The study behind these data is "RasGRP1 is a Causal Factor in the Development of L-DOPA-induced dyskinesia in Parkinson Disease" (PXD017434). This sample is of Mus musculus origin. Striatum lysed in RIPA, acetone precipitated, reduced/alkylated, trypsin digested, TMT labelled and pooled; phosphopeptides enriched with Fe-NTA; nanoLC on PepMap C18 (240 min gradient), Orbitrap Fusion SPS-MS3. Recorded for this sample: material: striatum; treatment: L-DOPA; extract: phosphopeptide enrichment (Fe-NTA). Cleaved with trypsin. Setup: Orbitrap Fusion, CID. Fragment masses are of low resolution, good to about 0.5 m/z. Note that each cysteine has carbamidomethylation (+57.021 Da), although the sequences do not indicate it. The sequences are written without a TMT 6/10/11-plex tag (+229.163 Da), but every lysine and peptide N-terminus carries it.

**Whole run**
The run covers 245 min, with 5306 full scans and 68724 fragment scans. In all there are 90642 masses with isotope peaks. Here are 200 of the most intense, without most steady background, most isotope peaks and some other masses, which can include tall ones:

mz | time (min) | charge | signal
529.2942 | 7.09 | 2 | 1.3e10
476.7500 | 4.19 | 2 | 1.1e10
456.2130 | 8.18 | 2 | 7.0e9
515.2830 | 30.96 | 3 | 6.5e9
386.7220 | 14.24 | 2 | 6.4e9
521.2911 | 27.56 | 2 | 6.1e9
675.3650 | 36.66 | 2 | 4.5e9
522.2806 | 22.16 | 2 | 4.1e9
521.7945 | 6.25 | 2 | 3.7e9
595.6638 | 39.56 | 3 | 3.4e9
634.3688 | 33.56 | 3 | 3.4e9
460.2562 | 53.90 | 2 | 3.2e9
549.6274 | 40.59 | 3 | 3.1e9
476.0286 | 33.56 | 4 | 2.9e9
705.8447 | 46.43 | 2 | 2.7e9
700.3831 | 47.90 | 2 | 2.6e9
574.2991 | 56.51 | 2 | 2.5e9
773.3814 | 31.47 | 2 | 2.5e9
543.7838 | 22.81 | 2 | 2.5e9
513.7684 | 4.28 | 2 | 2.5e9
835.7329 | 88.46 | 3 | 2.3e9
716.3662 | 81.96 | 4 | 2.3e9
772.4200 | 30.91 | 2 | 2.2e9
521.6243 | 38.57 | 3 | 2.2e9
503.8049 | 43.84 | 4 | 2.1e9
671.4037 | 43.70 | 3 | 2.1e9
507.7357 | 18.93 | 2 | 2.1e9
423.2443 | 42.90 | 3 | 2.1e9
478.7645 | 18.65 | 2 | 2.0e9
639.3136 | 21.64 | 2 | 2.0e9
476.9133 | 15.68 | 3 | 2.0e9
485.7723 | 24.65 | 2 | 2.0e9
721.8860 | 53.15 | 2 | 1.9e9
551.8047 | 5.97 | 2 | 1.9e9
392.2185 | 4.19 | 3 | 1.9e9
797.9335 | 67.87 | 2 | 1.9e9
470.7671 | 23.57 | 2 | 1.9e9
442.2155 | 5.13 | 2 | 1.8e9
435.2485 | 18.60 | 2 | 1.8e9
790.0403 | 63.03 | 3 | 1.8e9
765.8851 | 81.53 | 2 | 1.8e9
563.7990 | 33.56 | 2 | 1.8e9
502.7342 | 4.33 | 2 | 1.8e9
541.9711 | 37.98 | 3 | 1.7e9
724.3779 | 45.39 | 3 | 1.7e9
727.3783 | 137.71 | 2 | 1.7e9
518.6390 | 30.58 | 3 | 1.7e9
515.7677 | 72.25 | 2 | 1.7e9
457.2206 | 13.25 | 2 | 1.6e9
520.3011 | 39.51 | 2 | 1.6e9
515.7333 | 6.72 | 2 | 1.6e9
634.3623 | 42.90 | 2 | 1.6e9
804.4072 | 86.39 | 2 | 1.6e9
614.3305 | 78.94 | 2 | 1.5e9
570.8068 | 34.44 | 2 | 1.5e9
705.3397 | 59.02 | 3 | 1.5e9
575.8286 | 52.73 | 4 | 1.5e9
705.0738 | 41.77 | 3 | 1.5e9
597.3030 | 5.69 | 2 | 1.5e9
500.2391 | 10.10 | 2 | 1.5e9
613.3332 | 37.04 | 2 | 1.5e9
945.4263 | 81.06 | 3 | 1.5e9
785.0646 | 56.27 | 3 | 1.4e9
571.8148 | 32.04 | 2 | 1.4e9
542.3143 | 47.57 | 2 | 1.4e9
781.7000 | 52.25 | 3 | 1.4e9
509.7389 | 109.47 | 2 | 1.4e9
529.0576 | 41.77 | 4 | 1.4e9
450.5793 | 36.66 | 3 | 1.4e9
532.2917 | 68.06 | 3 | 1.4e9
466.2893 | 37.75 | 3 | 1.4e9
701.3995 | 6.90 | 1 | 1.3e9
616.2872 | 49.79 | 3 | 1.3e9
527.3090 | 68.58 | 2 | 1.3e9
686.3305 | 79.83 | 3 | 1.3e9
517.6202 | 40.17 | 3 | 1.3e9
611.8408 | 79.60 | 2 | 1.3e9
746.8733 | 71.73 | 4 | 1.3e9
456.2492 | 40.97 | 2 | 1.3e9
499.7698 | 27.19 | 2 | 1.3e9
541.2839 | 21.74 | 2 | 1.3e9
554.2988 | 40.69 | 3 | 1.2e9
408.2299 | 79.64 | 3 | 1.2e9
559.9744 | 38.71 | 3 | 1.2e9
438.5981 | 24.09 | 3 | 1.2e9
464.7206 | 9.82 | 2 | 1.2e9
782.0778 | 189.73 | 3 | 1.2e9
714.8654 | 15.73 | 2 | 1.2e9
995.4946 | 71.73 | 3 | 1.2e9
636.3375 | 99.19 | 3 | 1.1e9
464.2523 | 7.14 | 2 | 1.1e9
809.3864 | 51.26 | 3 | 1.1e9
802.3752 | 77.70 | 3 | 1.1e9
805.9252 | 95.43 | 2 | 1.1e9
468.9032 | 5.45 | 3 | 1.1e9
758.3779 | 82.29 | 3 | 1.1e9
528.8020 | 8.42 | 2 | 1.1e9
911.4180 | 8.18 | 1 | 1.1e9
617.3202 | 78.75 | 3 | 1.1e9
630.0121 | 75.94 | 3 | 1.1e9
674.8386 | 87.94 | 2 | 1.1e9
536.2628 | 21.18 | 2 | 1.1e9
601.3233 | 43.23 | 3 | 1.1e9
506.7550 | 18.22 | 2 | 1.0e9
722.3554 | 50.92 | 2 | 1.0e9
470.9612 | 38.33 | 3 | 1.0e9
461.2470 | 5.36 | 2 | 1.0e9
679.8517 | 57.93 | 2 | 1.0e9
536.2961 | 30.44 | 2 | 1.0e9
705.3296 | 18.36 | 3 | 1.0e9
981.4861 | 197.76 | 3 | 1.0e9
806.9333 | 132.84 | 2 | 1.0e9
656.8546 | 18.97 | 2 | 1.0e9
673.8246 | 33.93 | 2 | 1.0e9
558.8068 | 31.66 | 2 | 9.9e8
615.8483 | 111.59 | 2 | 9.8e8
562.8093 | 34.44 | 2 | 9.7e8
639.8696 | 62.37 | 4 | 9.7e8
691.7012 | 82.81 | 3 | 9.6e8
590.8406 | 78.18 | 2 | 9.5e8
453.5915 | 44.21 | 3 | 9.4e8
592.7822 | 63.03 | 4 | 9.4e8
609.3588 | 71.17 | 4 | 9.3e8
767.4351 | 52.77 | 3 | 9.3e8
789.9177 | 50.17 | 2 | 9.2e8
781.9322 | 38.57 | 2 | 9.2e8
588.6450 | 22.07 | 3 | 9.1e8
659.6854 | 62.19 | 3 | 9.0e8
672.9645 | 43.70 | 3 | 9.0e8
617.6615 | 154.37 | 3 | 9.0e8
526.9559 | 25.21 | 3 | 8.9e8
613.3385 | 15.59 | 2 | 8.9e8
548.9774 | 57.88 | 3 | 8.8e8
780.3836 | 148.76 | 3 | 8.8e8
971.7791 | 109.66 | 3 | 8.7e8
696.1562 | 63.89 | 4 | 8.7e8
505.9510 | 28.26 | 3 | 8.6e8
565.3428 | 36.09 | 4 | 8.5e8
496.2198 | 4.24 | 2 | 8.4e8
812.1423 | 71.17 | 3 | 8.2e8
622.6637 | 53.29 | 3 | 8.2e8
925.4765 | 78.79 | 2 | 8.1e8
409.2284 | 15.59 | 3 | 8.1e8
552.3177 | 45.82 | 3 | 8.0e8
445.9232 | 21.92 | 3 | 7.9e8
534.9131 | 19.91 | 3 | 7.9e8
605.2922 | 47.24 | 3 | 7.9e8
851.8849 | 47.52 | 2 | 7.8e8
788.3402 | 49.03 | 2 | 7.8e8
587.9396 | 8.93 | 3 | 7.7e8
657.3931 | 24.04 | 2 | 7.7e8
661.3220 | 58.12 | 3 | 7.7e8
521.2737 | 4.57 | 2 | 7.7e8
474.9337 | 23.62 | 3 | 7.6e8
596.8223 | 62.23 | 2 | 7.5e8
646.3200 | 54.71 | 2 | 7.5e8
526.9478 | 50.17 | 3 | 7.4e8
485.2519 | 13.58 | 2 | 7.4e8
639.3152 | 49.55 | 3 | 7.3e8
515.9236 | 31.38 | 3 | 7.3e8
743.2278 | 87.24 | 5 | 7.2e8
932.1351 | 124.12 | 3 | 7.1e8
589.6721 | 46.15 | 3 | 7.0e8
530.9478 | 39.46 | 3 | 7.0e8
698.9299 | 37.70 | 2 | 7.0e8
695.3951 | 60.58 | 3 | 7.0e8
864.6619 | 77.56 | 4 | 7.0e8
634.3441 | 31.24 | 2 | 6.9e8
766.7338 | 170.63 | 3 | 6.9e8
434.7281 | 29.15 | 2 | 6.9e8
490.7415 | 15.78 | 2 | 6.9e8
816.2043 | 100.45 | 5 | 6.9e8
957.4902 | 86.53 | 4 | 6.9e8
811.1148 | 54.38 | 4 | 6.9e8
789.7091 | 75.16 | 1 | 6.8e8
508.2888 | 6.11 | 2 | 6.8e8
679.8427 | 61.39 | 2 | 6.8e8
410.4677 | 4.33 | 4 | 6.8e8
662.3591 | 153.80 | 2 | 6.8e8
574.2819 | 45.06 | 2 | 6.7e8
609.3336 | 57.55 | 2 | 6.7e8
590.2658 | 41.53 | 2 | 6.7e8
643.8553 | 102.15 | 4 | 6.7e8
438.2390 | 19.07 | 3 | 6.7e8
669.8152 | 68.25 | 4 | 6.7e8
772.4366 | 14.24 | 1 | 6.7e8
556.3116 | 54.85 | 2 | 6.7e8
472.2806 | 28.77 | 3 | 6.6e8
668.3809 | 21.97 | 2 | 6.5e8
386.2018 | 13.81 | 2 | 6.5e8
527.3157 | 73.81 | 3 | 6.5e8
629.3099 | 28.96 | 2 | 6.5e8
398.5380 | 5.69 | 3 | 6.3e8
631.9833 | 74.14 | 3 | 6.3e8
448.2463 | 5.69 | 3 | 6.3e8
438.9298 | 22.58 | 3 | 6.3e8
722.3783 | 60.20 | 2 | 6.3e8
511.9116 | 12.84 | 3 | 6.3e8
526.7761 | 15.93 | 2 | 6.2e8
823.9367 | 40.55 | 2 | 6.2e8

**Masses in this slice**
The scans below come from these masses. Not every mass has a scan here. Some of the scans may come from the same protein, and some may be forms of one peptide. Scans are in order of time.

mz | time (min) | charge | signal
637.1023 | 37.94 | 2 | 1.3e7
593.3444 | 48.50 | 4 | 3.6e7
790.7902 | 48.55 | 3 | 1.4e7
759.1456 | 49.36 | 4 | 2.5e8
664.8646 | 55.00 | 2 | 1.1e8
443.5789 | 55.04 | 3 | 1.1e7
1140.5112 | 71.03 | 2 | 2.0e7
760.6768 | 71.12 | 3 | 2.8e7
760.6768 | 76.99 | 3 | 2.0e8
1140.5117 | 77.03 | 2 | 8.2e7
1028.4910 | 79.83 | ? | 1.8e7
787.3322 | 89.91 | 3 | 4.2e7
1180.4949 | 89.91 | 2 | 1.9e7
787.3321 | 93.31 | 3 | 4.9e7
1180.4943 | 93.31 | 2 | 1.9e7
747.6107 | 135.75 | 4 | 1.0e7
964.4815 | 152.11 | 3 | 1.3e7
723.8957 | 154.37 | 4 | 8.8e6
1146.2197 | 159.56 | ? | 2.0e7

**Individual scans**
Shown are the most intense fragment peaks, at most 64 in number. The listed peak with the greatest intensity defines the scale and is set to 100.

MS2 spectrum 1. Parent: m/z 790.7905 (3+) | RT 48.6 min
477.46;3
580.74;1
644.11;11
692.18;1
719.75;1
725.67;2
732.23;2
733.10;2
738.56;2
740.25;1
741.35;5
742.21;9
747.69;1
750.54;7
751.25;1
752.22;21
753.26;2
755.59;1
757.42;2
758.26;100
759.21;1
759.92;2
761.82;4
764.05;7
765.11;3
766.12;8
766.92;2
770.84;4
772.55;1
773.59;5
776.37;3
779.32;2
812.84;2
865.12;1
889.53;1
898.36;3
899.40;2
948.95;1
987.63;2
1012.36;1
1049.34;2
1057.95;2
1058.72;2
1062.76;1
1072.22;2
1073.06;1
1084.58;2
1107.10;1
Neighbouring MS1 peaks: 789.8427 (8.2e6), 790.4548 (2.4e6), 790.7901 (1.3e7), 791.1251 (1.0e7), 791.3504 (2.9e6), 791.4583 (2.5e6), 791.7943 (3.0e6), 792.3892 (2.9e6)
Sequence: KADGVKPQTNS[+79.9663]TK (75%); else KADGVKPQT[+79.9663]NSTK (20%)
Source protein: Calcium/calmodulin-dependent protein kinase type II subunit beta (Camk2b, P28652)
Annotated peaks, assuming the first:
  477.46 y2
  987.63 y6
  1084.58 y7
  773.59 b3
  644.11 b6++
  741.35 y4-NH3
  750.54 y10-H3PO4++
  758.26 precursor-H3PO4+++

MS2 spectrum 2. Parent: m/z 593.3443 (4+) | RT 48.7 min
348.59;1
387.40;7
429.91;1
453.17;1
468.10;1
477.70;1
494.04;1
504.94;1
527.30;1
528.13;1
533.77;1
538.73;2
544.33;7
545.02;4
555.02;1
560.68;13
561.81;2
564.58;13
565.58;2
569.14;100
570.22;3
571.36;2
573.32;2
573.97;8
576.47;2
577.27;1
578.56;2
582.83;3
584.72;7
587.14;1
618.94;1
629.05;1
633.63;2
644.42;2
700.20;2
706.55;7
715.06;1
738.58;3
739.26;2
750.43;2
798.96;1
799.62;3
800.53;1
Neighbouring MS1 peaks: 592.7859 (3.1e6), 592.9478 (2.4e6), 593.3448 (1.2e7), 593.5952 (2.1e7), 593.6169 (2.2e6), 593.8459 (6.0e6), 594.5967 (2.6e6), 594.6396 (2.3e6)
Sequence: KADGVKPQT[+79.9663]NSTK (45%); else KADGVKPQTNS[+79.9663]TK (40%); else KADGVKPQTNST[+79.9663]K (10%)
Source protein: Calcium/calmodulin-dependent protein kinase type II subunit beta (Camk2b, P28652)
Annotated peaks, assuming the first:
  564.58 y3
  799.62 y10++
  387.40 b3++
  569.14 precursor-H3PO4++++
  565.58 y3 isotope

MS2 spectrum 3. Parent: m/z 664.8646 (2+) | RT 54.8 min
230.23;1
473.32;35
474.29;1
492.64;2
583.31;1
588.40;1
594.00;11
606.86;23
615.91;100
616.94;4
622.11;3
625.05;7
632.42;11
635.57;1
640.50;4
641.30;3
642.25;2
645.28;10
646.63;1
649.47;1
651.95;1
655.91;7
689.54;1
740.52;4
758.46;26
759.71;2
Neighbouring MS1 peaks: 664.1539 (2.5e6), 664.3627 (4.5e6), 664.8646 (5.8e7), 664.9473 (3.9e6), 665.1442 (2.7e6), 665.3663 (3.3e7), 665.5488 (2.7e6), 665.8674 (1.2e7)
Sequence: SSAITS[+79.9663]PK (40%); else anything else (60%)
Source protein: Calcium/calmodulin-dependent protein kinase type II subunit beta (Camk2b, P28652), if the peptide is right
Annotated peaks:
  473.32 y2
  640.50 y3
  588.40 b4
  758.46 b6-H3PO4
  615.91 precursor-H3PO4++
  655.91 precursor-H2O++
  474.29 y2 isotope

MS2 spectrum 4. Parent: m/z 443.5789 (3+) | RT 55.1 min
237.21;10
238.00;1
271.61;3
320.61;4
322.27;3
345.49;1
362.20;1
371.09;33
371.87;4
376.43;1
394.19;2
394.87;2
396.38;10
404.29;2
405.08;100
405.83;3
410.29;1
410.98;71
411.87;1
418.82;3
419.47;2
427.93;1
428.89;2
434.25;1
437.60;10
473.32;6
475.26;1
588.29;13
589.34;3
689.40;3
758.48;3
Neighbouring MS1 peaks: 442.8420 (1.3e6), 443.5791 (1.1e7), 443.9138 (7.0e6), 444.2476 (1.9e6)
Sequence: SSAITS[+79.9663]PK (99%)
Source protein: Calcium/calmodulin-dependent protein kinase type II subunit beta (Camk2b, P28652)
Annotated peaks:
  473.32 y2
  237.21 y2++
  320.61 y3++
  371.09 y4++
  588.29 b4
  689.40 b5
  271.61 y3-H3PO4++
  322.27 y4-H3PO4++
  418.82 y5-H2O++
  758.48 b6-H3PO4
  410.98 precursor-H3PO4+++
  437.60 precursor-H2O+++
  589.34 b4 isotope

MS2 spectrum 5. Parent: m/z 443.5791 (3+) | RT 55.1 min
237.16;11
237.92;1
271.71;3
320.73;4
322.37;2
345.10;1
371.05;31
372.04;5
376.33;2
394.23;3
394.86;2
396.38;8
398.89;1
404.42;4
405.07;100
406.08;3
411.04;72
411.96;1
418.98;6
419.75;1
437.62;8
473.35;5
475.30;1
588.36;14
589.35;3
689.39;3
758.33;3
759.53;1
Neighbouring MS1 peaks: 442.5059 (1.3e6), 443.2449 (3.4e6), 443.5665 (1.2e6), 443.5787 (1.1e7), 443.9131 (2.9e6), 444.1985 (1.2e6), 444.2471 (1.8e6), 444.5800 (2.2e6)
The same precursor as scan 4 and at about the same time. Recurring here: that scan's b4, b5, y2, y2++, y3++ and y4++.
Sequence: SSAITS[+79.9663]PK (99%)
Source protein: Calcium/calmodulin-dependent protein kinase type II subunit beta (Camk2b, P28652)
Annotated peaks:
  473.35 y2
  237.16 y2++
  320.73 y3++
  371.05 y4++
  404.42 b2
  475.30 b3
  588.36 b4
  689.39 b5
  271.71 y3-H3PO4++
  411.04 precursor-H3PO4+++
  437.62 precursor-H2O+++
  589.35 b4 isotope

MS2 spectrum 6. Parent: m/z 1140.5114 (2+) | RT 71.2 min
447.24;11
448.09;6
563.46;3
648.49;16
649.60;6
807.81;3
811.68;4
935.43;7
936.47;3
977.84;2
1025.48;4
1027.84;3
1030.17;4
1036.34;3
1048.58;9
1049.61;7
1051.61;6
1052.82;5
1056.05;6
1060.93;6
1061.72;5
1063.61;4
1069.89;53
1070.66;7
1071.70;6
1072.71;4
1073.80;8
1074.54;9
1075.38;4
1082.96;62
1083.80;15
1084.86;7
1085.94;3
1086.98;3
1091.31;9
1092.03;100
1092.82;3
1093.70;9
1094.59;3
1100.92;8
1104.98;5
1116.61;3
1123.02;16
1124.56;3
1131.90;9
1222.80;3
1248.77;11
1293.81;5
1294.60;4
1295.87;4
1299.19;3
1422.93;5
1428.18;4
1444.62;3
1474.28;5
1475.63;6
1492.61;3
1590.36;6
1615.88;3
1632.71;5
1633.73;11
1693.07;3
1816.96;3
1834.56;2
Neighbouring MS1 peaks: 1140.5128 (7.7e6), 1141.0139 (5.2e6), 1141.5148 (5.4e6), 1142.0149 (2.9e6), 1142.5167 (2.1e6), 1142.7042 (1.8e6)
Sequence: ESSDSTNTT[+79.9663]IEDEDAK (75%); else ESSDSTNT[+79.9663]TIEDEDAK (5%); else ESSDS[+79.9663]TNTTIEDEDAK (5%); else anything else (15%)
Source protein: Calcium/calmodulin-dependent protein kinase type II subunit beta (Camk2b, P28652)
Annotated peaks, assuming the first:
  447.24 y2
  935.43 y6
  1048.58 y7
  1444.62 y10
  1632.71 y12
  648.49 b4
  1051.61 b8
  1091.31 precursor-H3PO4++
  649.60 b4 isotope
  936.47 y6 isotope
  1049.61 y7 isotope

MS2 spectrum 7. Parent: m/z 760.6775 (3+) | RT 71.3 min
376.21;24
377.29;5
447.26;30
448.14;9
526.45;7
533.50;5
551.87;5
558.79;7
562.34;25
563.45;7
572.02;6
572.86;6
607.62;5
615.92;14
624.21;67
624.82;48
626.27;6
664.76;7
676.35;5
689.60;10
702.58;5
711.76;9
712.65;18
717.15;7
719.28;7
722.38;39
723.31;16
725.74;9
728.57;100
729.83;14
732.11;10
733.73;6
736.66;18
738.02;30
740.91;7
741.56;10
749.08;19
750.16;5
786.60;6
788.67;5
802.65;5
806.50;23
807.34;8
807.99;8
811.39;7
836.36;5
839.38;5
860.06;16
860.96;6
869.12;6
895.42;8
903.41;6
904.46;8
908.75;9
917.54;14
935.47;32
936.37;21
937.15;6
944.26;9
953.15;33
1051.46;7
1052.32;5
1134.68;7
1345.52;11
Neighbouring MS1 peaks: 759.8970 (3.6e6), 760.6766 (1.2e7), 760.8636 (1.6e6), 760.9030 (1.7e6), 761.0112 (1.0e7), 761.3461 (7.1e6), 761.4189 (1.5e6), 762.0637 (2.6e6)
Sequence: ESSDSTNTT[+79.9663]IEDEDAK (70%); else ESSDSTNT[+79.9663]TIEDEDAK (10%); else ES[+79.9663]SDSTNTTIEDEDAK (10%)
Source protein: Calcium/calmodulin-dependent protein kinase type II subunit beta (Camk2b, P28652)
Annotated peaks, assuming the first:
  376.21 y1
  447.26 y2
  562.34 y3
  806.50 y5
  935.47 y6
  836.36 b6
  1051.46 b8
  526.45 b8++
  1345.52 b10
  738.02 b11++
  860.06 b13++
  917.54 b14++
  953.15 b15++
  807.99 y12-H2O++
  869.12 y14-H3PO4++
  624.21 b10-H3PO4++
  377.29 y1 isotope
  448.14 y2 isotope
  563.45 y3 isotope
  807.34 y5 isotope
  936.37 y6 isotope
  1052.32 b8 isotope

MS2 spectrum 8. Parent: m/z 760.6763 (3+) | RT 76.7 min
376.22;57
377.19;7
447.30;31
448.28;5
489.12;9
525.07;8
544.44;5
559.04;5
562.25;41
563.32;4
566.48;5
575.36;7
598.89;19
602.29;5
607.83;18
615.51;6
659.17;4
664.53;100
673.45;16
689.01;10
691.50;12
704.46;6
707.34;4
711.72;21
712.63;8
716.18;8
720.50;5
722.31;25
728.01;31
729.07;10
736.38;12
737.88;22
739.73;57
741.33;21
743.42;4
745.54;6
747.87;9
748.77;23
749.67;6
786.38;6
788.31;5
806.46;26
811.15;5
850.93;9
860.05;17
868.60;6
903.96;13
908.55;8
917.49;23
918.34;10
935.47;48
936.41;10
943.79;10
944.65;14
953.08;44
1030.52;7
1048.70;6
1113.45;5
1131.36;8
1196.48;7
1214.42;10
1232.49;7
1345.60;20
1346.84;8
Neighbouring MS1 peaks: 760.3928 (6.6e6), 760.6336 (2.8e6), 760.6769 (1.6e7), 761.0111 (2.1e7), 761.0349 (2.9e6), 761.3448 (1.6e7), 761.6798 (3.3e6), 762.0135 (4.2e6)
Sequence: ES[+79.9663]SDSTNTTIEDEDAK (85%); else ESS[+79.9663]DSTNTTIEDEDAK (5%); else ESSDS[+79.9663]TNTTIEDEDAK (5%)
Source protein: Calcium/calmodulin-dependent protein kinase type II subunit beta (Camk2b, P28652)
Annotated peaks, assuming the first:
  376.22 y1
  447.30 y2
  562.25 y3
  691.50 y4
  806.46 y5
  935.47 y6
  525.07 y7++
  575.36 y8++
  1131.36 b8
  1232.49 b9
  1345.60 b10
  737.88 b11++
  860.05 b13++
  953.08 b15++
  788.31 y5-H2O
  1113.45 b8-H2O
  607.83 b9-H2O++
  664.53 b10-H2O++
  689.01 b11-H3PO4++
  786.38 b12-H2O++
  811.15 b13-H3PO4++
  850.93 b13-H2O++
  868.60 b14-H3PO4++
  908.55 b14-H2O++
  903.96 b15-H3PO4++
  943.79 b15-H2O++
  673.45 b10++ or y4-H2O
  917.49 b14++ or y6-H2O
  728.01 precursor-H3PO4+++
  377.19 y1 isotope
  448.28 y2 isotope
  563.32 y3 isotope
  936.41 y6 isotope

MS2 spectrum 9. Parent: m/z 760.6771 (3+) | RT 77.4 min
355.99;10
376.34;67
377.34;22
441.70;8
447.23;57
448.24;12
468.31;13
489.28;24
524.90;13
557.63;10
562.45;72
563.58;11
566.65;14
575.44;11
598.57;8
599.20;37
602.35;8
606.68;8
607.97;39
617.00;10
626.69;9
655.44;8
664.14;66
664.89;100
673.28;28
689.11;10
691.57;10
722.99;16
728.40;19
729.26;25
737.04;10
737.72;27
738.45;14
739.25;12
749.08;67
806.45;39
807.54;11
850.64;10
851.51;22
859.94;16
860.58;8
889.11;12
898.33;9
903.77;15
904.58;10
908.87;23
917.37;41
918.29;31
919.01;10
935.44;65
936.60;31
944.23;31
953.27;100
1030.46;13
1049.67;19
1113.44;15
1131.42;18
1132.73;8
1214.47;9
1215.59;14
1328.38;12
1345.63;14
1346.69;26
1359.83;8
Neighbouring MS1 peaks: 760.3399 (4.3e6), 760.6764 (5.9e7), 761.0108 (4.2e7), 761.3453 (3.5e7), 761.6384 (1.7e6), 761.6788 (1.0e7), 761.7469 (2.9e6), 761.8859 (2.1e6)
The same precursor as scan 8. Recurring here: scan 8's y1, y2, y3, y4, y5, y6, y7++ and y8++.
Sequence: ES[+79.9663]SDSTNTTIEDEDAK (60%); else ESS[+79.9663]DSTNTTIEDEDAK (30%); else ESSDS[+79.9663]TNTTIEDEDAK (10%)
Source protein: Calcium/calmodulin-dependent protein kinase type II subunit beta (Camk2b, P28652)
Annotated peaks, assuming the first:
  376.34 y1
  447.23 y2
  562.45 y3
  691.57 y4
  806.45 y5
  935.44 y6
  468.31 y6++
  524.90 y7++
  575.44 y8++
  1030.46 b7
  1131.42 b8
  1345.63 b10
  737.72 b11++
  859.94 b13++
  917.37 b14++
  953.27 b15++
  1132.73 y8-NH3
  898.33 b6-H2O
  1113.44 b8-H2O
  1214.47 b9-H2O
  607.97 b9-H2O++
  689.11 b11-H3PO4++
  944.23 b15-H2O++
  617.00 b9++ or y9-H2O++
  673.28 b10++ or y4-H2O
  377.34 y1 isotope
  448.24 y2 isotope
  563.58 y3 isotope
  807.54 y5 isotope
  936.60 y6 isotope

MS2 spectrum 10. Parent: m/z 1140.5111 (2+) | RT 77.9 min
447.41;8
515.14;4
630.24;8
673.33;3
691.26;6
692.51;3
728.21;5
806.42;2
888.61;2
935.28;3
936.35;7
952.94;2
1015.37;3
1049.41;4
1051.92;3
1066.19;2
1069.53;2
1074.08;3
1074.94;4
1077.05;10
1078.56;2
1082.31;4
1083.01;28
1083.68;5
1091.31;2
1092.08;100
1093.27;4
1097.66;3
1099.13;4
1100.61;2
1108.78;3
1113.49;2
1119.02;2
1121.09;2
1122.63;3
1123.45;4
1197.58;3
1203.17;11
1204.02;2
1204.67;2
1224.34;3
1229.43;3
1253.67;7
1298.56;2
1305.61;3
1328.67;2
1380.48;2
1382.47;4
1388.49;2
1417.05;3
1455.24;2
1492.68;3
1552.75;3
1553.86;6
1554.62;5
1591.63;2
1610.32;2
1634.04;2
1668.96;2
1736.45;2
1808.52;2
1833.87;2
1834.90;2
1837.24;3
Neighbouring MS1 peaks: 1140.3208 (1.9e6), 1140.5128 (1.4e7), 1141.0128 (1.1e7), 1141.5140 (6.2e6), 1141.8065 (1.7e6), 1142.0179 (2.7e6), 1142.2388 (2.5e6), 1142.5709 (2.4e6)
The same neutral mass as scan 8, at another charge. A modification may sit on another residue here, which would move the fragments between the two sites. The peaks in common include that scan's y2, y4, y5 and y6.
Sequence: ESS[+79.9663]DSTNTTIEDEDAK (50%); else ES[+79.9663]SDSTNTTIEDEDAK (30%); else ESSDSTNTT[+79.9663]IEDEDAK (5%); else anything else (15%)
Source protein: Calcium/calmodulin-dependent protein kinase type II subunit beta (Camk2b, P28652)
Annotated peaks, assuming the first:
  447.41 y2
  691.26 y4
  806.42 y5
  935.28 y6
  1552.75 y12
  728.21 b4
  673.33 y4-H2O
  515.14 b3-H3PO4
  630.24 b4-H3PO4
  1113.49 b8-H2O

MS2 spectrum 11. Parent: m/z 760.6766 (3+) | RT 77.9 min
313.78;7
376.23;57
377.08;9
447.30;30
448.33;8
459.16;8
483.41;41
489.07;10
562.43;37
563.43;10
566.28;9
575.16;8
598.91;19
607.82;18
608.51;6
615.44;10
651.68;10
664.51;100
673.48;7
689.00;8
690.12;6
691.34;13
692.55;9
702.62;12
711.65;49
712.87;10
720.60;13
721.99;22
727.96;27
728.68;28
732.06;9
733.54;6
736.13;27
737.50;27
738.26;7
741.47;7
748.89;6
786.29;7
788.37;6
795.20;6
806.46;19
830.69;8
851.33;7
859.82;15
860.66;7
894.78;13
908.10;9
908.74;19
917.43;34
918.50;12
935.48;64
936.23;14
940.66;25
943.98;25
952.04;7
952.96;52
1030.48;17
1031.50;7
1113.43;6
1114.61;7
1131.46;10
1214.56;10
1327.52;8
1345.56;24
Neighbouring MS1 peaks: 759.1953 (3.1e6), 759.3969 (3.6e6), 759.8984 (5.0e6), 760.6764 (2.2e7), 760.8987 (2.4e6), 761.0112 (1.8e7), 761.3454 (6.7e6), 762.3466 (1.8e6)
The same precursor as scan 8. Recurring here: scan 8's b15++, y1, y2, y3, y4, y5, y6 and y8++.
Sequence: ES[+79.9663]SDSTNTTIEDEDAK (80%); else ESS[+79.9663]DSTNTTIEDEDAK (10%); else ESSDS[+79.9663]TNTTIEDEDAK (5%)
Source protein: Calcium/calmodulin-dependent protein kinase type II subunit beta (Camk2b, P28652)
Annotated peaks, assuming the first:
  376.23 y1
  447.30 y2
  562.43 y3
  691.34 y4
  806.46 y5
  935.48 y6
  575.16 y8++
  733.54 y11++
  1030.48 b7
  1131.46 b8
  1345.56 b10
  859.82 b13++
  917.43 b14++
  952.96 b15++
  788.37 y5-H2O
  1113.43 b8-H2O
  1214.56 b9-H2O
  607.82 b9-H2O++
  1327.52 b10-H2O
  664.51 b10-H2O++
  689.00 b11-H3PO4++
  786.29 b12-H2O++
  943.98 b15-H2O++
  566.28 b8++ or y8-H2O++
  377.08 y1 isotope
  448.33 y2 isotope
  563.43 y3 isotope

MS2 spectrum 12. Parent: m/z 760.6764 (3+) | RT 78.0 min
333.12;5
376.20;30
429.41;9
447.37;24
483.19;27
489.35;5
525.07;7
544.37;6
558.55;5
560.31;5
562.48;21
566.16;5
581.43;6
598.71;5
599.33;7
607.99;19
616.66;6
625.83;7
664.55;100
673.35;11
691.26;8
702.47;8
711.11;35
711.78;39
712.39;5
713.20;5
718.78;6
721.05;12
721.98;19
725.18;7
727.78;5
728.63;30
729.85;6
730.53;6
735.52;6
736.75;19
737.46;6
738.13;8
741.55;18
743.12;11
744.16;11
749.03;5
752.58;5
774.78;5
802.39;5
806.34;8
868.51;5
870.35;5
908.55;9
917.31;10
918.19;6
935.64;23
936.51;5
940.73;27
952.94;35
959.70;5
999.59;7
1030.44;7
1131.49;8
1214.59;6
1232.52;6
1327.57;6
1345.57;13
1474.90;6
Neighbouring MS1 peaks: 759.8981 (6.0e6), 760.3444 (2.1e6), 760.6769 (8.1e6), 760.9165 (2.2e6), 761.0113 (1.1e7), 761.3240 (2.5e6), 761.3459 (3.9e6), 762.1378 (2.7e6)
Same precursor as scan 8. Shared peaks include scan 8's b11++, b15++, y1, y2, y3, y5, y6 and y7++.
Sequence: ES[+79.9663]SDSTNTTIEDEDAK (55%); else ESS[+79.9663]DSTNTTIEDEDAK (15%); else ESSDS[+79.9663]TNTTIEDEDAK (10%); else ESSDST[+79.9663]NTTIEDEDAK (10%)
Source protein: Calcium/calmodulin-dependent protein kinase type II subunit beta (Camk2b, P28652)
Annotated peaks, assuming the first:
  376.20 y1
  447.37 y2
  562.48 y3
  806.34 y5
  935.64 y6
  525.07 y7++
  625.83 y9++
  1030.44 b7
  1131.49 b8
  1232.52 b9
  1345.57 b10
  1474.90 b11
  738.13 b11++
  917.31 b14++
  952.94 b15++
  429.41 y2-H2O
  544.37 y3-H2O
  1214.59 b9-H2O
  607.99 b9-H2O++
  664.55 b10-H2O++
  868.51 b14-H3PO4++
  908.55 b14-H2O++
  673.35 b10++ or y4-H2O
  936.51 y6 isotope

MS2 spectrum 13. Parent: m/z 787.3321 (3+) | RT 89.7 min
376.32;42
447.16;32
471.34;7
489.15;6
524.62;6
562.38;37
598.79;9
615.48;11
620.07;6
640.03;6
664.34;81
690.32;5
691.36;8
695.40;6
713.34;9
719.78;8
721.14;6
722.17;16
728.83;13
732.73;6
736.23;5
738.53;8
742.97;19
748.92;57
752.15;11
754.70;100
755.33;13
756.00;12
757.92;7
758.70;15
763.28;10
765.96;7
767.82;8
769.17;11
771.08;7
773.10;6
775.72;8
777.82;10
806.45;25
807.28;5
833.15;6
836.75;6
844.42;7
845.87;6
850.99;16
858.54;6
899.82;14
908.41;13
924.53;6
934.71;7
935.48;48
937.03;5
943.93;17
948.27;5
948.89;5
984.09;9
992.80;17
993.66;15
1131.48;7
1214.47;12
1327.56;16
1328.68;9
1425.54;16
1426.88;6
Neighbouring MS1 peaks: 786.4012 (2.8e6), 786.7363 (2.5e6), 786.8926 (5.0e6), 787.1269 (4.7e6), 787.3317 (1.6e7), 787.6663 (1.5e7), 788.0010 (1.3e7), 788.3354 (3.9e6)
Sequence: ES[+79.9663]SDS[+79.9663]TNTTIEDEDAK (20%); else ES[+79.9663]SDST[+79.9663]NTTIEDEDAK (20%); else ES[+79.9663]SDSTNT[+79.9663]TIEDEDAK (15%); else ES[+79.9663]SDSTNTT[+79.9663]IEDEDAK (10%); else anything else (35%)
Source protein: Calcium/calmodulin-dependent protein kinase type II subunit beta (Camk2b, P28652), if the peptide is right
Annotated peaks, assuming the first:
  376.32 y1
  447.16 y2
  562.38 y3
  691.36 y4
  806.45 y5
  935.48 y6
  1425.54 b10
  713.34 b10++
  777.82 b11++
  899.82 b13++
  767.82 y12-H3PO4++
  1214.47 b9-H3PO4
  1327.56 b10-H3PO4
  664.34 b10-H3PO4++
  728.83 b11-H3PO4++
  850.99 b13-H3PO4++
  908.41 b14-H3PO4++
  943.93 b15-H3PO4++
  984.09 b15-H2O++
  754.70 precursor-H3PO4+++
  807.28 y5 isotope
  1328.68 b10-H3PO4 isotope

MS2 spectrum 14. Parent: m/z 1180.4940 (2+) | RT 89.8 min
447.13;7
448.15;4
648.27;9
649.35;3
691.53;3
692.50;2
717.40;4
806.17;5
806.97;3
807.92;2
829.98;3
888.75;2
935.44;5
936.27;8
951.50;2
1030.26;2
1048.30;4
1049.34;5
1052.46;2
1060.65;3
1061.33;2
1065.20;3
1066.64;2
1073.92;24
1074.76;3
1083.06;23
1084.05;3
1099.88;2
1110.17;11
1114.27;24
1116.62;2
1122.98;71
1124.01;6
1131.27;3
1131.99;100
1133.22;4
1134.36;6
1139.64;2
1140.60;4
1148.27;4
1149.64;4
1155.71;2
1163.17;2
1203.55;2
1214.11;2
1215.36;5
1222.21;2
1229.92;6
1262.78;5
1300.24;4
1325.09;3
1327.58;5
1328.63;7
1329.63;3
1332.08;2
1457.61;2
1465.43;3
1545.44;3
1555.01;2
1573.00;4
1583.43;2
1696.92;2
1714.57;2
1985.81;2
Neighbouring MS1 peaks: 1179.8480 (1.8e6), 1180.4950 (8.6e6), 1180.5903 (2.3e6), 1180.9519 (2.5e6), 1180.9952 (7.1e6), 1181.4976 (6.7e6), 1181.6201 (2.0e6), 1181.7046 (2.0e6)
Sequence: ESSDS[+79.9663]T[+79.9663]NTTIEDEDAK (30%); else ESSDS[+79.9663]TNT[+79.9663]TIEDEDAK (25%); else ESSDS[+79.9663]TNTT[+79.9663]IEDEDAK (15%); else ESSDST[+79.9663]NT[+79.9663]TIEDEDAK (5%); else anything else (25%)
Source protein: Calcium/calmodulin-dependent protein kinase type II subunit beta (Camk2b, P28652), if the peptide is right
Annotated peaks, assuming the first:
  447.13 y2
  806.17 y5
  935.44 y6
  1048.30 y7
  1545.44 y11
  648.27 b4
  1110.17 b7
  1131.27 y8-H2O
  717.40 b5-H3PO4
  1327.58 b10-H3PO4
  1131.99 precursor-H3PO4++
  649.35 b4 isotope

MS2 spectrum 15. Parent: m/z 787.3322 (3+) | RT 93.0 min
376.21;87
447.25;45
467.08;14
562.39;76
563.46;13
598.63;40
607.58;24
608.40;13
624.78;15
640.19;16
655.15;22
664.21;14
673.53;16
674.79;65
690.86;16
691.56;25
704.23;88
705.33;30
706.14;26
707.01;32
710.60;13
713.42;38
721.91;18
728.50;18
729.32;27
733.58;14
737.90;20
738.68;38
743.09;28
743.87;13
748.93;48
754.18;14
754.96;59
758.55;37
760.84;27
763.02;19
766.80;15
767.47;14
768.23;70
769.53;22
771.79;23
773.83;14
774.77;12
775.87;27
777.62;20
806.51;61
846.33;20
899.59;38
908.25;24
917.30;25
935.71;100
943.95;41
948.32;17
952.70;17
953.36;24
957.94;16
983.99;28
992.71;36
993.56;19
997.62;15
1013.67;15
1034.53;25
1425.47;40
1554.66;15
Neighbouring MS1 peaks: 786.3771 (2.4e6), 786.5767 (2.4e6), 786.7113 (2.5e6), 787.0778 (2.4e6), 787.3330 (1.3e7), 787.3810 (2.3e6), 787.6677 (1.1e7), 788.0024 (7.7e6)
Sequence: ES[+79.9663]S[+79.9663]DSTNTTIEDEDAK (15%); else ES[+79.9663]SDS[+79.9663]TNTTIEDEDAK (15%); else ESS[+79.9663]DS[+79.9663]TNTTIEDEDAK (10%); else ES[+79.9663]SDST[+79.9663]NTTIEDEDAK (10%); else anything else (50%)
Source protein: Calcium/calmodulin-dependent protein kinase type II subunit beta (Camk2b, P28652), if the peptide is right
Annotated peaks, assuming the first:
  376.21 y1
  447.25 y2
  562.39 y3
  691.56 y4
  806.51 y5
  935.71 y6
  733.58 y11++
  1425.47 b10
  713.42 b10++
  1554.66 b11
  899.59 b13++
  992.71 b15++
  952.70 y15-H3PO4++
  664.21 b10-H3PO4++
  704.23 b10-H2O++
  908.25 b14-H3PO4++
  948.32 b14-H2O++
  943.95 b15-H3PO4++
  983.99 b15-H2O++
  754.96 precursor-H3PO4+++
  563.46 y3 isotope

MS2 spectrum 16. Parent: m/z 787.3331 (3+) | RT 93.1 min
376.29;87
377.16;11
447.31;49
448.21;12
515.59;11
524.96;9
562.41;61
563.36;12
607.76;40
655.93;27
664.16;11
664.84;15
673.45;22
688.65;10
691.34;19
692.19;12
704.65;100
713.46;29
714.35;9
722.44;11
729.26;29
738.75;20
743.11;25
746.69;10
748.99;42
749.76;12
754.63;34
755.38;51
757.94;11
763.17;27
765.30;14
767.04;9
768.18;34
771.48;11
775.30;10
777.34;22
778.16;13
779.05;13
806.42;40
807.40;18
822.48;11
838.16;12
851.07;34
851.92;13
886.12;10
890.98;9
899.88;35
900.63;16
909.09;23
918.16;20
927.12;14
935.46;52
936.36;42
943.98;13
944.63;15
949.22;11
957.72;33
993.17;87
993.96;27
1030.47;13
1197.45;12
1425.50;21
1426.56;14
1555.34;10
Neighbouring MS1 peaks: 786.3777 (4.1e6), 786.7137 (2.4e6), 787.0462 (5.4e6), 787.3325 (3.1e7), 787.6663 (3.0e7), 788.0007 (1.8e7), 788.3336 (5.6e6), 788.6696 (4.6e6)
Sequence: ES[+79.9663]SDS[+79.9663]TNTTIEDEDAK (20%); else ESS[+79.9663]DS[+79.9663]TNTTIEDEDAK (10%); else ES[+79.9663]SDSTNT[+79.9663]TIEDEDAK (10%); else ES[+79.9663]S[+79.9663]DSTNTTIEDEDAK (10%); else anything else (50%)
Source protein: Calcium/calmodulin-dependent protein kinase type II subunit beta (Camk2b, P28652), if the peptide is right
Annotated peaks, assuming the first:
  376.29 y1
  447.31 y2
  562.41 y3
  691.34 y4
  806.42 y5
  935.46 y6
  524.96 y7++
  918.16 y14++
  1425.50 b10
  713.46 b10++
  899.88 b13++
  957.72 b14++
  993.17 b15++
  768.18 y12-H3PO4++
  607.76 b9-H3PO4++
  851.07 b13-H3PO4++
  890.98 b13-H2O++
  943.98 b15-H3PO4++
  754.63 precursor-H3PO4+++
  377.16 y1 isotope
  448.21 y2 isotope
  563.36 y3 isotope
  807.40 y5 isotope
  1426.56 b10 isotope

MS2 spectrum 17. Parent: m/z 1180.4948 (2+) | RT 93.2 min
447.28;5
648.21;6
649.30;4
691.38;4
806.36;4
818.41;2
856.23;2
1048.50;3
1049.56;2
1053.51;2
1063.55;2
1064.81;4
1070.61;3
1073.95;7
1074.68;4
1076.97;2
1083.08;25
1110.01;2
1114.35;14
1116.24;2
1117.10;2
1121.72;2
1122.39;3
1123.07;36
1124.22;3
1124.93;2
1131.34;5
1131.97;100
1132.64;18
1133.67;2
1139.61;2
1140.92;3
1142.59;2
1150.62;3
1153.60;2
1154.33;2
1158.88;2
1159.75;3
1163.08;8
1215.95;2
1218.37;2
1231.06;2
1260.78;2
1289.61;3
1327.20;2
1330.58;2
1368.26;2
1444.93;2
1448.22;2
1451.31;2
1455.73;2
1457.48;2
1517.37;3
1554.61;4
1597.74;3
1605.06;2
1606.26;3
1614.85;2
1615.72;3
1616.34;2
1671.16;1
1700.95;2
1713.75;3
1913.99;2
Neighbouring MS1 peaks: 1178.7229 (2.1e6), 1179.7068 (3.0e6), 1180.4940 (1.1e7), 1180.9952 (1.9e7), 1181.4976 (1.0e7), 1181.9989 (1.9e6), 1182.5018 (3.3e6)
Sequence: ESSDS[+79.9663]TNTT[+79.9663]IEDEDAK (40%); else ESSDST[+79.9663]NTT[+79.9663]IEDEDAK (20%); else ESSDS[+79.9663]TNT[+79.9663]TIEDEDAK (15%); else ESSDST[+79.9663]NT[+79.9663]TIEDEDAK (5%); else anything else (20%)
Source protein: Calcium/calmodulin-dependent protein kinase type II subunit beta (Camk2b, P28652), if the peptide is right
Annotated peaks, assuming the first:
  447.28 y2
  691.38 y4
  806.36 y5
  1048.50 y7
  648.21 b4
  1131.34 b8
  1554.61 b11
  818.41 b6-H3PO4
  1114.35 b8-NH3
  1131.97 precursor-H3PO4++
  1049.56 y7 isotope

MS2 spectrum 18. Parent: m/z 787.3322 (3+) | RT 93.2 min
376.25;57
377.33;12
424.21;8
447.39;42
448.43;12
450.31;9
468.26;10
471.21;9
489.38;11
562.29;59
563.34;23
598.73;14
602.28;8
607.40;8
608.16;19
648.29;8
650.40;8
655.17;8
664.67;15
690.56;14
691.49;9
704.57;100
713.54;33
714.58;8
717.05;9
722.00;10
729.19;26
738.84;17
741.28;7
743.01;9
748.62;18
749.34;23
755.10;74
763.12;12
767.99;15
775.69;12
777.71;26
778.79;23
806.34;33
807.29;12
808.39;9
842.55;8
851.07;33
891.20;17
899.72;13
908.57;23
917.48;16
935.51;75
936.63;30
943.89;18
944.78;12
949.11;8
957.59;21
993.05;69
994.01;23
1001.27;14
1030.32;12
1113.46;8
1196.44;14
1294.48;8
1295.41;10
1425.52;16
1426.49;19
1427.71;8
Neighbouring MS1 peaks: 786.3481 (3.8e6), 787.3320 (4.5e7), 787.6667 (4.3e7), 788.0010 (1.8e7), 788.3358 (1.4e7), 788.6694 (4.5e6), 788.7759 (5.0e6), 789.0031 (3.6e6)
Sequence: ESSDS[+79.9663]TNT[+79.9663]TIEDEDAK (30%); else ESSDS[+79.9663]T[+79.9663]NTTIEDEDAK (15%); else ESSDST[+79.9663]NT[+79.9663]TIEDEDAK (15%); else ES[+79.9663]SDSTNT[+79.9663]TIEDEDAK (5%); else anything else (35%)
Source protein: Calcium/calmodulin-dependent protein kinase type II subunit beta (Camk2b, P28652), if the peptide is right
Annotated peaks, assuming the first:
  376.25 y1
  447.39 y2
  562.29 y3
  806.34 y5
  935.51 y6
  468.26 y6++
  1001.27 y15++
  648.29 b4
  1030.32 b7
  1425.52 b10
  713.54 b10++
  777.71 b11++
  899.72 b13++
  957.59 b14++
  993.05 b15++
  917.48 y6-H2O
  1113.46 b8-H3PO4
  1294.48 b9-H2O
  704.57 b10-H2O++
  851.07 b13-H3PO4++
  908.57 b14-H3PO4++
  943.89 b15-H3PO4++
  755.10 precursor-H3PO4+++
  377.33 y1 isotope
  448.43 y2 isotope
  563.34 y3 isotope
  807.29 y5 isotope
  936.63 y6 isotope

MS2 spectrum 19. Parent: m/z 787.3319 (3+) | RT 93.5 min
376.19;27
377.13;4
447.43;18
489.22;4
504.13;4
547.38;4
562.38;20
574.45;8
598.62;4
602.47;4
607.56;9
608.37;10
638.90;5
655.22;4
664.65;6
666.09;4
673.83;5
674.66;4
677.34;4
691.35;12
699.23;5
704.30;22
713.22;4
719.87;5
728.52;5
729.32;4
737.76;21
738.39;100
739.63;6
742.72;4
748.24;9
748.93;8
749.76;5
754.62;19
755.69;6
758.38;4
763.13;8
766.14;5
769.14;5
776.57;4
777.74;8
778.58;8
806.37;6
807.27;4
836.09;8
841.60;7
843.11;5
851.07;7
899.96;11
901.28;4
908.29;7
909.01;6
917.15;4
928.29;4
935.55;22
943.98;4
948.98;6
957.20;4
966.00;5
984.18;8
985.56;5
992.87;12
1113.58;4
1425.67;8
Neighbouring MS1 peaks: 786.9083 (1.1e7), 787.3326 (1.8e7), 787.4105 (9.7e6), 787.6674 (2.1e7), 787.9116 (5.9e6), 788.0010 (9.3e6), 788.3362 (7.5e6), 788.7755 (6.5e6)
Sequence: ESSDS[+79.9663]TNT[+79.9663]TIEDEDAK (15%); else ESS[+79.9663]DSTNT[+79.9663]TIEDEDAK (10%); else ES[+79.9663]SDSTNT[+79.9663]TIEDEDAK (10%); else ESS[+79.9663]DS[+79.9663]TNTTIEDEDAK (5%); else anything else (60%)
Source protein: Calcium/calmodulin-dependent protein kinase type II subunit beta (Camk2b, P28652), if the peptide is right
Annotated peaks, assuming the first:
  376.19 y1
  447.43 y2
  562.38 y3
  691.35 y4
  806.37 y5
  935.55 y6
  666.09 y9++
  1425.67 b10
  777.74 b11++
  899.96 b13++
  1113.58 b8-H3PO4
  607.56 b9-H3PO4++
  704.30 b10-H2O++
  851.07 b13-H3PO4++
  943.98 b15-H3PO4++
  984.18 b15-H2O++
  377.13 y1 isotope

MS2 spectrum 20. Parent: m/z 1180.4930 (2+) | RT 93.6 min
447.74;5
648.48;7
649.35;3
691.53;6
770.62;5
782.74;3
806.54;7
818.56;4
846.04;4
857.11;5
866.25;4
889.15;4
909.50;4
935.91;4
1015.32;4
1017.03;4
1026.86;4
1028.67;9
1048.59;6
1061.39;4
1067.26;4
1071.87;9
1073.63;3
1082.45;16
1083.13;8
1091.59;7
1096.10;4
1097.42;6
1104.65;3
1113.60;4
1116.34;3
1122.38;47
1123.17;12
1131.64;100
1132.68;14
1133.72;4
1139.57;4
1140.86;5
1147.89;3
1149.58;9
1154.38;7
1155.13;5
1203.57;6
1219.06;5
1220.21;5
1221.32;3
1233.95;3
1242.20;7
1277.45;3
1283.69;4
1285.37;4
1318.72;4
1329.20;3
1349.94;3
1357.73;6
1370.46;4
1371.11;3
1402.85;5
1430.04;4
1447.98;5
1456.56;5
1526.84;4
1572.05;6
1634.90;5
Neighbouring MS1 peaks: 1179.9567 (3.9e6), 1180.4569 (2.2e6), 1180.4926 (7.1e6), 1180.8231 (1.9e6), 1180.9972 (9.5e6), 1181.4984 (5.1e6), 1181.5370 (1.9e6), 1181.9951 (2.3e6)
Sequence: ESSDS[+79.9663]TNT[+79.9663]TIEDEDAK (30%); else ESSDST[+79.9663]NT[+79.9663]TIEDEDAK (15%); else ESSDS[+79.9663]T[+79.9663]NTTIEDEDAK (15%); else ESS[+79.9663]DSTNT[+79.9663]TIEDEDAK (5%); else anything else (35%)
Source protein: Calcium/calmodulin-dependent protein kinase type II subunit beta (Camk2b, P28652), if the peptide is right
Annotated peaks, assuming the first:
  691.53 y4
  806.54 y5
  1048.59 y7
  1149.58 y8
  857.11 y12++
  648.48 b4
  1447.98 y11-H3PO4
  818.56 b6-H3PO4
  1113.60 b8-H3PO4
  1456.56 b11-H3PO4
  1131.64 precursor-H3PO4++
  649.35 b4 isotope

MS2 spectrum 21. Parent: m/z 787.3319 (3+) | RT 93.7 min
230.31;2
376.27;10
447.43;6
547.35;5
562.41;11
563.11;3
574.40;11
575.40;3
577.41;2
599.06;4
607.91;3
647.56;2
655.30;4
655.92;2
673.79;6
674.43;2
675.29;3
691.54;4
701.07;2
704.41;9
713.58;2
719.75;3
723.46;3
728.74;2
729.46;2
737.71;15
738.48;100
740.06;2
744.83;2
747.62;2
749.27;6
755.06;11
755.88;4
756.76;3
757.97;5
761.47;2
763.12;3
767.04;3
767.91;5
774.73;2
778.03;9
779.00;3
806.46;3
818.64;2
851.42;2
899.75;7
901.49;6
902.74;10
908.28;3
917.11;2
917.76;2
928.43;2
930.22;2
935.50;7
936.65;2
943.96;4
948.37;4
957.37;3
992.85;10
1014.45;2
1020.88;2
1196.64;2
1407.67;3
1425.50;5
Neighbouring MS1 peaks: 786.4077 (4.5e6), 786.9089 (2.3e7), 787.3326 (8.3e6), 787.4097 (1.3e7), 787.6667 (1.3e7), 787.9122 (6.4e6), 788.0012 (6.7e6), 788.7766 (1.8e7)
Sequence: ESSDS[+79.9663]TNT[+79.9663]TIEDEDAK (30%); else ESSDST[+79.9663]NT[+79.9663]TIEDEDAK (15%); else ESS[+79.9663]DSTNT[+79.9663]TIEDEDAK (15%); else ES[+79.9663]SDSTNT[+79.9663]TIEDEDAK (10%); else anything else (30%)
Source protein: Calcium/calmodulin-dependent protein kinase type II subunit beta (Camk2b, P28652), if the peptide is right
Annotated peaks, assuming the first:
  376.27 y1
  447.43 y2
  562.41 y3
  691.54 y4
  806.46 y5
  935.50 y6
  1425.50 b10
  778.03 b11++
  957.37 b14++
  673.79 y10-H3PO4++
  607.91 b9-H3PO4++
  1407.67 b10-H2O
  704.41 b10-H2O++
  943.96 b15-H3PO4++
  755.06 precursor-H3PO4+++
  936.65 y6 isotope

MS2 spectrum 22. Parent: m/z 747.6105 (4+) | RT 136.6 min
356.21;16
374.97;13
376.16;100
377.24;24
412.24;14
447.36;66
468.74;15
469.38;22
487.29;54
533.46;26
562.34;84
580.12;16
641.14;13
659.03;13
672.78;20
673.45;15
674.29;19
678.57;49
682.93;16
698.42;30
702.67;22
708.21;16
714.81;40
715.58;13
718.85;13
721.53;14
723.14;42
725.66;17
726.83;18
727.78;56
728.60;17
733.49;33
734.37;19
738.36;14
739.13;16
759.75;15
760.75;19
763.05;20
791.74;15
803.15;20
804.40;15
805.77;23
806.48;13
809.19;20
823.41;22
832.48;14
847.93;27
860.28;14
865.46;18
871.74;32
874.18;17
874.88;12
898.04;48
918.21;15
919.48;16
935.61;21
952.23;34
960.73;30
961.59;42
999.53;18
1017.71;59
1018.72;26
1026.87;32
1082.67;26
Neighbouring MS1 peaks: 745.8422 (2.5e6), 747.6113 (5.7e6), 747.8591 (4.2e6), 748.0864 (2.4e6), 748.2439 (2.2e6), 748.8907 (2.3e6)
Sequence: GSLPPAALESSDS[+79.9663]TNTTIEDEDAK as its M+1 isotope (25%); else GSLPPAALESS[+79.9663]DSTNTTIEDEDAK as its M+1 isotope (20%); else GSLPPAALESSDST[+79.9663]NTTIEDEDAK as its M+1 isotope (20%); else GSLPPAALES[+79.9663]SDSTNTTIEDEDAK as its M+1 isotope (15%); else anything else (20%)
Source protein: a variant or close relative of Calcium/calmodulin-dependent protein kinase type II subunit beta (Camk2b, P28652)
Annotated peaks, assuming the first:
  376.16 y1
  447.36 y2
  562.34 y3
  806.48 y5
  935.61 y6
  733.49 y11++
  918.21 y14++
  961.59 y15++
  1082.67 y17++
  487.29 b3
  823.41 b7
  919.48 b16++
  1026.87 b18++
  356.21 b2-H2O
  763.05 b14-H3PO4++
  1017.71 b18-H2O++
  723.14 precursor-H3PO4++++
  377.24 y1 isotope

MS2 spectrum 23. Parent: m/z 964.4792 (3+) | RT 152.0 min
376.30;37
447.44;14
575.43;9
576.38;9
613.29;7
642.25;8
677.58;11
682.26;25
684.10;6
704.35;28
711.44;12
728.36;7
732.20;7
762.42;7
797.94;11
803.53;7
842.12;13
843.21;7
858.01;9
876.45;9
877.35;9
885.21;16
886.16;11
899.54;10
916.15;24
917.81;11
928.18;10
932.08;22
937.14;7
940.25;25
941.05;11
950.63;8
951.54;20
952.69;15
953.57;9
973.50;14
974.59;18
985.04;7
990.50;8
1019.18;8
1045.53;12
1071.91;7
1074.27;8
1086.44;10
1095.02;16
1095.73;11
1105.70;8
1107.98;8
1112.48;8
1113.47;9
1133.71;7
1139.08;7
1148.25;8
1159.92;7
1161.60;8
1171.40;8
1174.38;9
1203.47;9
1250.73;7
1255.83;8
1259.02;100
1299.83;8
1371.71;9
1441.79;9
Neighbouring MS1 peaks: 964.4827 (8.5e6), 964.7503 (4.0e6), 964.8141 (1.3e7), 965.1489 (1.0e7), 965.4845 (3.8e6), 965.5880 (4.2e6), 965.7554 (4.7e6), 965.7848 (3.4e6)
Sequence: QTTAPAT[+79.9663]MSTAASGTTMGLVEQAK (25%); else QTTAPATMS[+79.9663]TAASGTTMGLVEQAK (15%); else QTT[+79.9663]APATMSTAASGTTMGLVEQAK (10%); else QT[+79.9663]TAPATMSTAASGTTMGLVEQAK (10%); else anything else (40%)
Source protein: Calcium/calmodulin-dependent protein kinase type II subunit beta (Camk2b, P28652), if the peptide is right
Annotated peaks, assuming the first:
  376.30 y1
  447.44 y2
  575.43 y3
  704.35 y4
  803.53 y5
  973.50 y7
  728.36 b5
  1441.79 b12
  1259.02 b23++
  899.54 y6-NH3
  613.29 b4-H2O
  1174.38 b22-H3PO4++
  932.08 precursor-H3PO4+++

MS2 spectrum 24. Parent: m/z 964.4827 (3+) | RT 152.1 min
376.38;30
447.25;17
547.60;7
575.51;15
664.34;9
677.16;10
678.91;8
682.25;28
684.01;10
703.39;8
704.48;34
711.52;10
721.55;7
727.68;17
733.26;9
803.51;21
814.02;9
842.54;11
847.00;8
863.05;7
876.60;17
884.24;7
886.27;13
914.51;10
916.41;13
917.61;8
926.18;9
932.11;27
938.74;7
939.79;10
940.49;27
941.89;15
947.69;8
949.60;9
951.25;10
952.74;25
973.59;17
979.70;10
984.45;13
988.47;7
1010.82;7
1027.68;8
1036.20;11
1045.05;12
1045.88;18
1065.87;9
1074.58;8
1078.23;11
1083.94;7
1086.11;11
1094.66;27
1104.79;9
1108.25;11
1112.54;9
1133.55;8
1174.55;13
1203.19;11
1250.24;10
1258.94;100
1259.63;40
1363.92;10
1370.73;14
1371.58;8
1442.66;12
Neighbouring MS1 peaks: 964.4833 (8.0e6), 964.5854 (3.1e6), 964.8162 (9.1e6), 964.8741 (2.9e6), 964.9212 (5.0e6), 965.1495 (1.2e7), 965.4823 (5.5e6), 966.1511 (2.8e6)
Sequence: QTTAPAT[+79.9663]MSTAASGTTMGLVEQAK (20%); else QTT[+79.9663]APATMSTAASGTTMGLVEQAK (20%); else QTTAPATMS[+79.9663]TAASGTTMGLVEQAK (15%); else QT[+79.9663]TAPATMSTAASGTTMGLVEQAK (15%); else anything else (30%)
Source protein: Calcium/calmodulin-dependent protein kinase type II subunit beta (Camk2b, P28652), if the peptide is right
Annotated peaks, assuming the first:
  376.38 y1
  447.25 y2
  575.51 y3
  704.48 y4
  803.51 y5
  916.41 y6
  973.59 y7
  1104.79 y8
  1363.92 y11
  1370.73 b11
  721.55 b12++
  988.47 b18++
  1045.05 b19++
  1258.94 b23++
  947.69 y17-H2O++
  711.52 b5-NH3
  951.25 b17-H2O++
  939.79 b18-H3PO4++
  979.70 b18-H2O++
  1036.20 b19-H2O++
  1045.88 b20-H3PO4++
  1094.66 b20++ or b8-NH3
  932.11 precursor-H3PO4+++
  1371.58 b11 isotope

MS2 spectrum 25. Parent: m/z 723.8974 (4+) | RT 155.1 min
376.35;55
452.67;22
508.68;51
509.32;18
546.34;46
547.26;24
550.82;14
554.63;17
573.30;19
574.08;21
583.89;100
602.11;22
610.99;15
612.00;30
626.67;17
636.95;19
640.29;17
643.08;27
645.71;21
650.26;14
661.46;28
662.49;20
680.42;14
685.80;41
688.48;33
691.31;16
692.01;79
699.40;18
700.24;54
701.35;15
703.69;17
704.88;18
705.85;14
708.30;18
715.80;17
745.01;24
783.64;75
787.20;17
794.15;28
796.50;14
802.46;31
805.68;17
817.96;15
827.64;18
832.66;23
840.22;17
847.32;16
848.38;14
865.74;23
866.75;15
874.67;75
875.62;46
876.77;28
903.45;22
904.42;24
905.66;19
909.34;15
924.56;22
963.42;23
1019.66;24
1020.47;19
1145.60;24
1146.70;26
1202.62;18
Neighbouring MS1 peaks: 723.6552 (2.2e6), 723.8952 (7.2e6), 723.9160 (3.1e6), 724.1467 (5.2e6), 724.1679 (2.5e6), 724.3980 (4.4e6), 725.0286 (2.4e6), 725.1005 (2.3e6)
Sequence: GS[+79.9663]LPPAALEPQTTVIHNPVDGIK (99%)
Source protein: Calcium/calmodulin-dependent protein kinase type II subunit beta (Camk2b, P28652)
Annotated peaks:
  376.35 y1
  546.34 y3
  661.46 y4
  508.68 y12+++
  874.67 y14++
  903.45 b7
  1145.60 b9
  685.80 b11++
  1202.62 b21++
  636.95 b11-H3PO4++
  827.64 b14-H2O++

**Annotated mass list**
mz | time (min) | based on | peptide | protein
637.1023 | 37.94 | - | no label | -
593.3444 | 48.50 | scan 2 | KADGVKPQT[+79.9663]NSTK (site uncertain) | Camk2b
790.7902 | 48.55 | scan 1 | KADGVKPQTNS[+79.9663]TK (site uncertain) | Camk2b
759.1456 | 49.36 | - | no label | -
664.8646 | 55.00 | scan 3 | SSAITS[+79.9663]PK (only a guess) | Camk2b, if the peptide is right
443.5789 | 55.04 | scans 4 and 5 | SSAITS[+79.9663]PK | Camk2b
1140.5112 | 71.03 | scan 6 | ESSDSTNTT[+79.9663]IEDEDAK (site uncertain) | Camk2b
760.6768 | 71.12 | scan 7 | ESSDSTNTT[+79.9663]IEDEDAK (site uncertain) | Camk2b
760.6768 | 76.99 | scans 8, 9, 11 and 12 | ES[+79.9663]SDSTNTTIEDEDAK (site uncertain) | Camk2b
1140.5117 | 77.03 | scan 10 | ESS[+79.9663]DSTNTTIEDEDAK (site uncertain) | Camk2b
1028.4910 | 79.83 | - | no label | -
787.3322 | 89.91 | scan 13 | ES[+79.9663]SDS[+79.9663]TNTTIEDEDAK (only a guess) | Camk2b, if the peptide is right
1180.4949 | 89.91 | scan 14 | ESSDS[+79.9663]T[+79.9663]NTTIEDEDAK (only a guess) | Camk2b, if the peptide is right
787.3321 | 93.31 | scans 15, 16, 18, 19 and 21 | ESSDS[+79.9663]TNT[+79.9663]TIEDEDAK (only a guess) | Camk2b, if the peptide is right
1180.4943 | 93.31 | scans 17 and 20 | ESSDS[+79.9663]TNTT[+79.9663]IEDEDAK (only a guess) | Camk2b, if the peptide is right
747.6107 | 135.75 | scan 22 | GSLPPAALESSDS[+79.9663]TNTTIEDEDAK as its M+1 isotope (site uncertain) | a variant or close relative of Camk2b
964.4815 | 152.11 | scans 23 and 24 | QTTAPAT[+79.9663]MSTAASGTTMGLVEQAK (only a guess) | Camk2b, if the peptide is right
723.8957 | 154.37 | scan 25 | GS[+79.9663]LPPAALEPQTTVIHNPVDGIK | Camk2b
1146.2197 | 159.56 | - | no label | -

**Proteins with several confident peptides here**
- Scans 1, 2, 4, 5, 6, 7, 8, 9, 10, 11, 12, 22 and 25: 5 peptides of Calcium/calmodulin-dependent protein kinase type II subunit beta (Camk2b, P28652) or of its close relatives. Scans 3, 13, 14, 15, 16, 17, 18, 19, 20, 21, 23 and 24 may belong here too.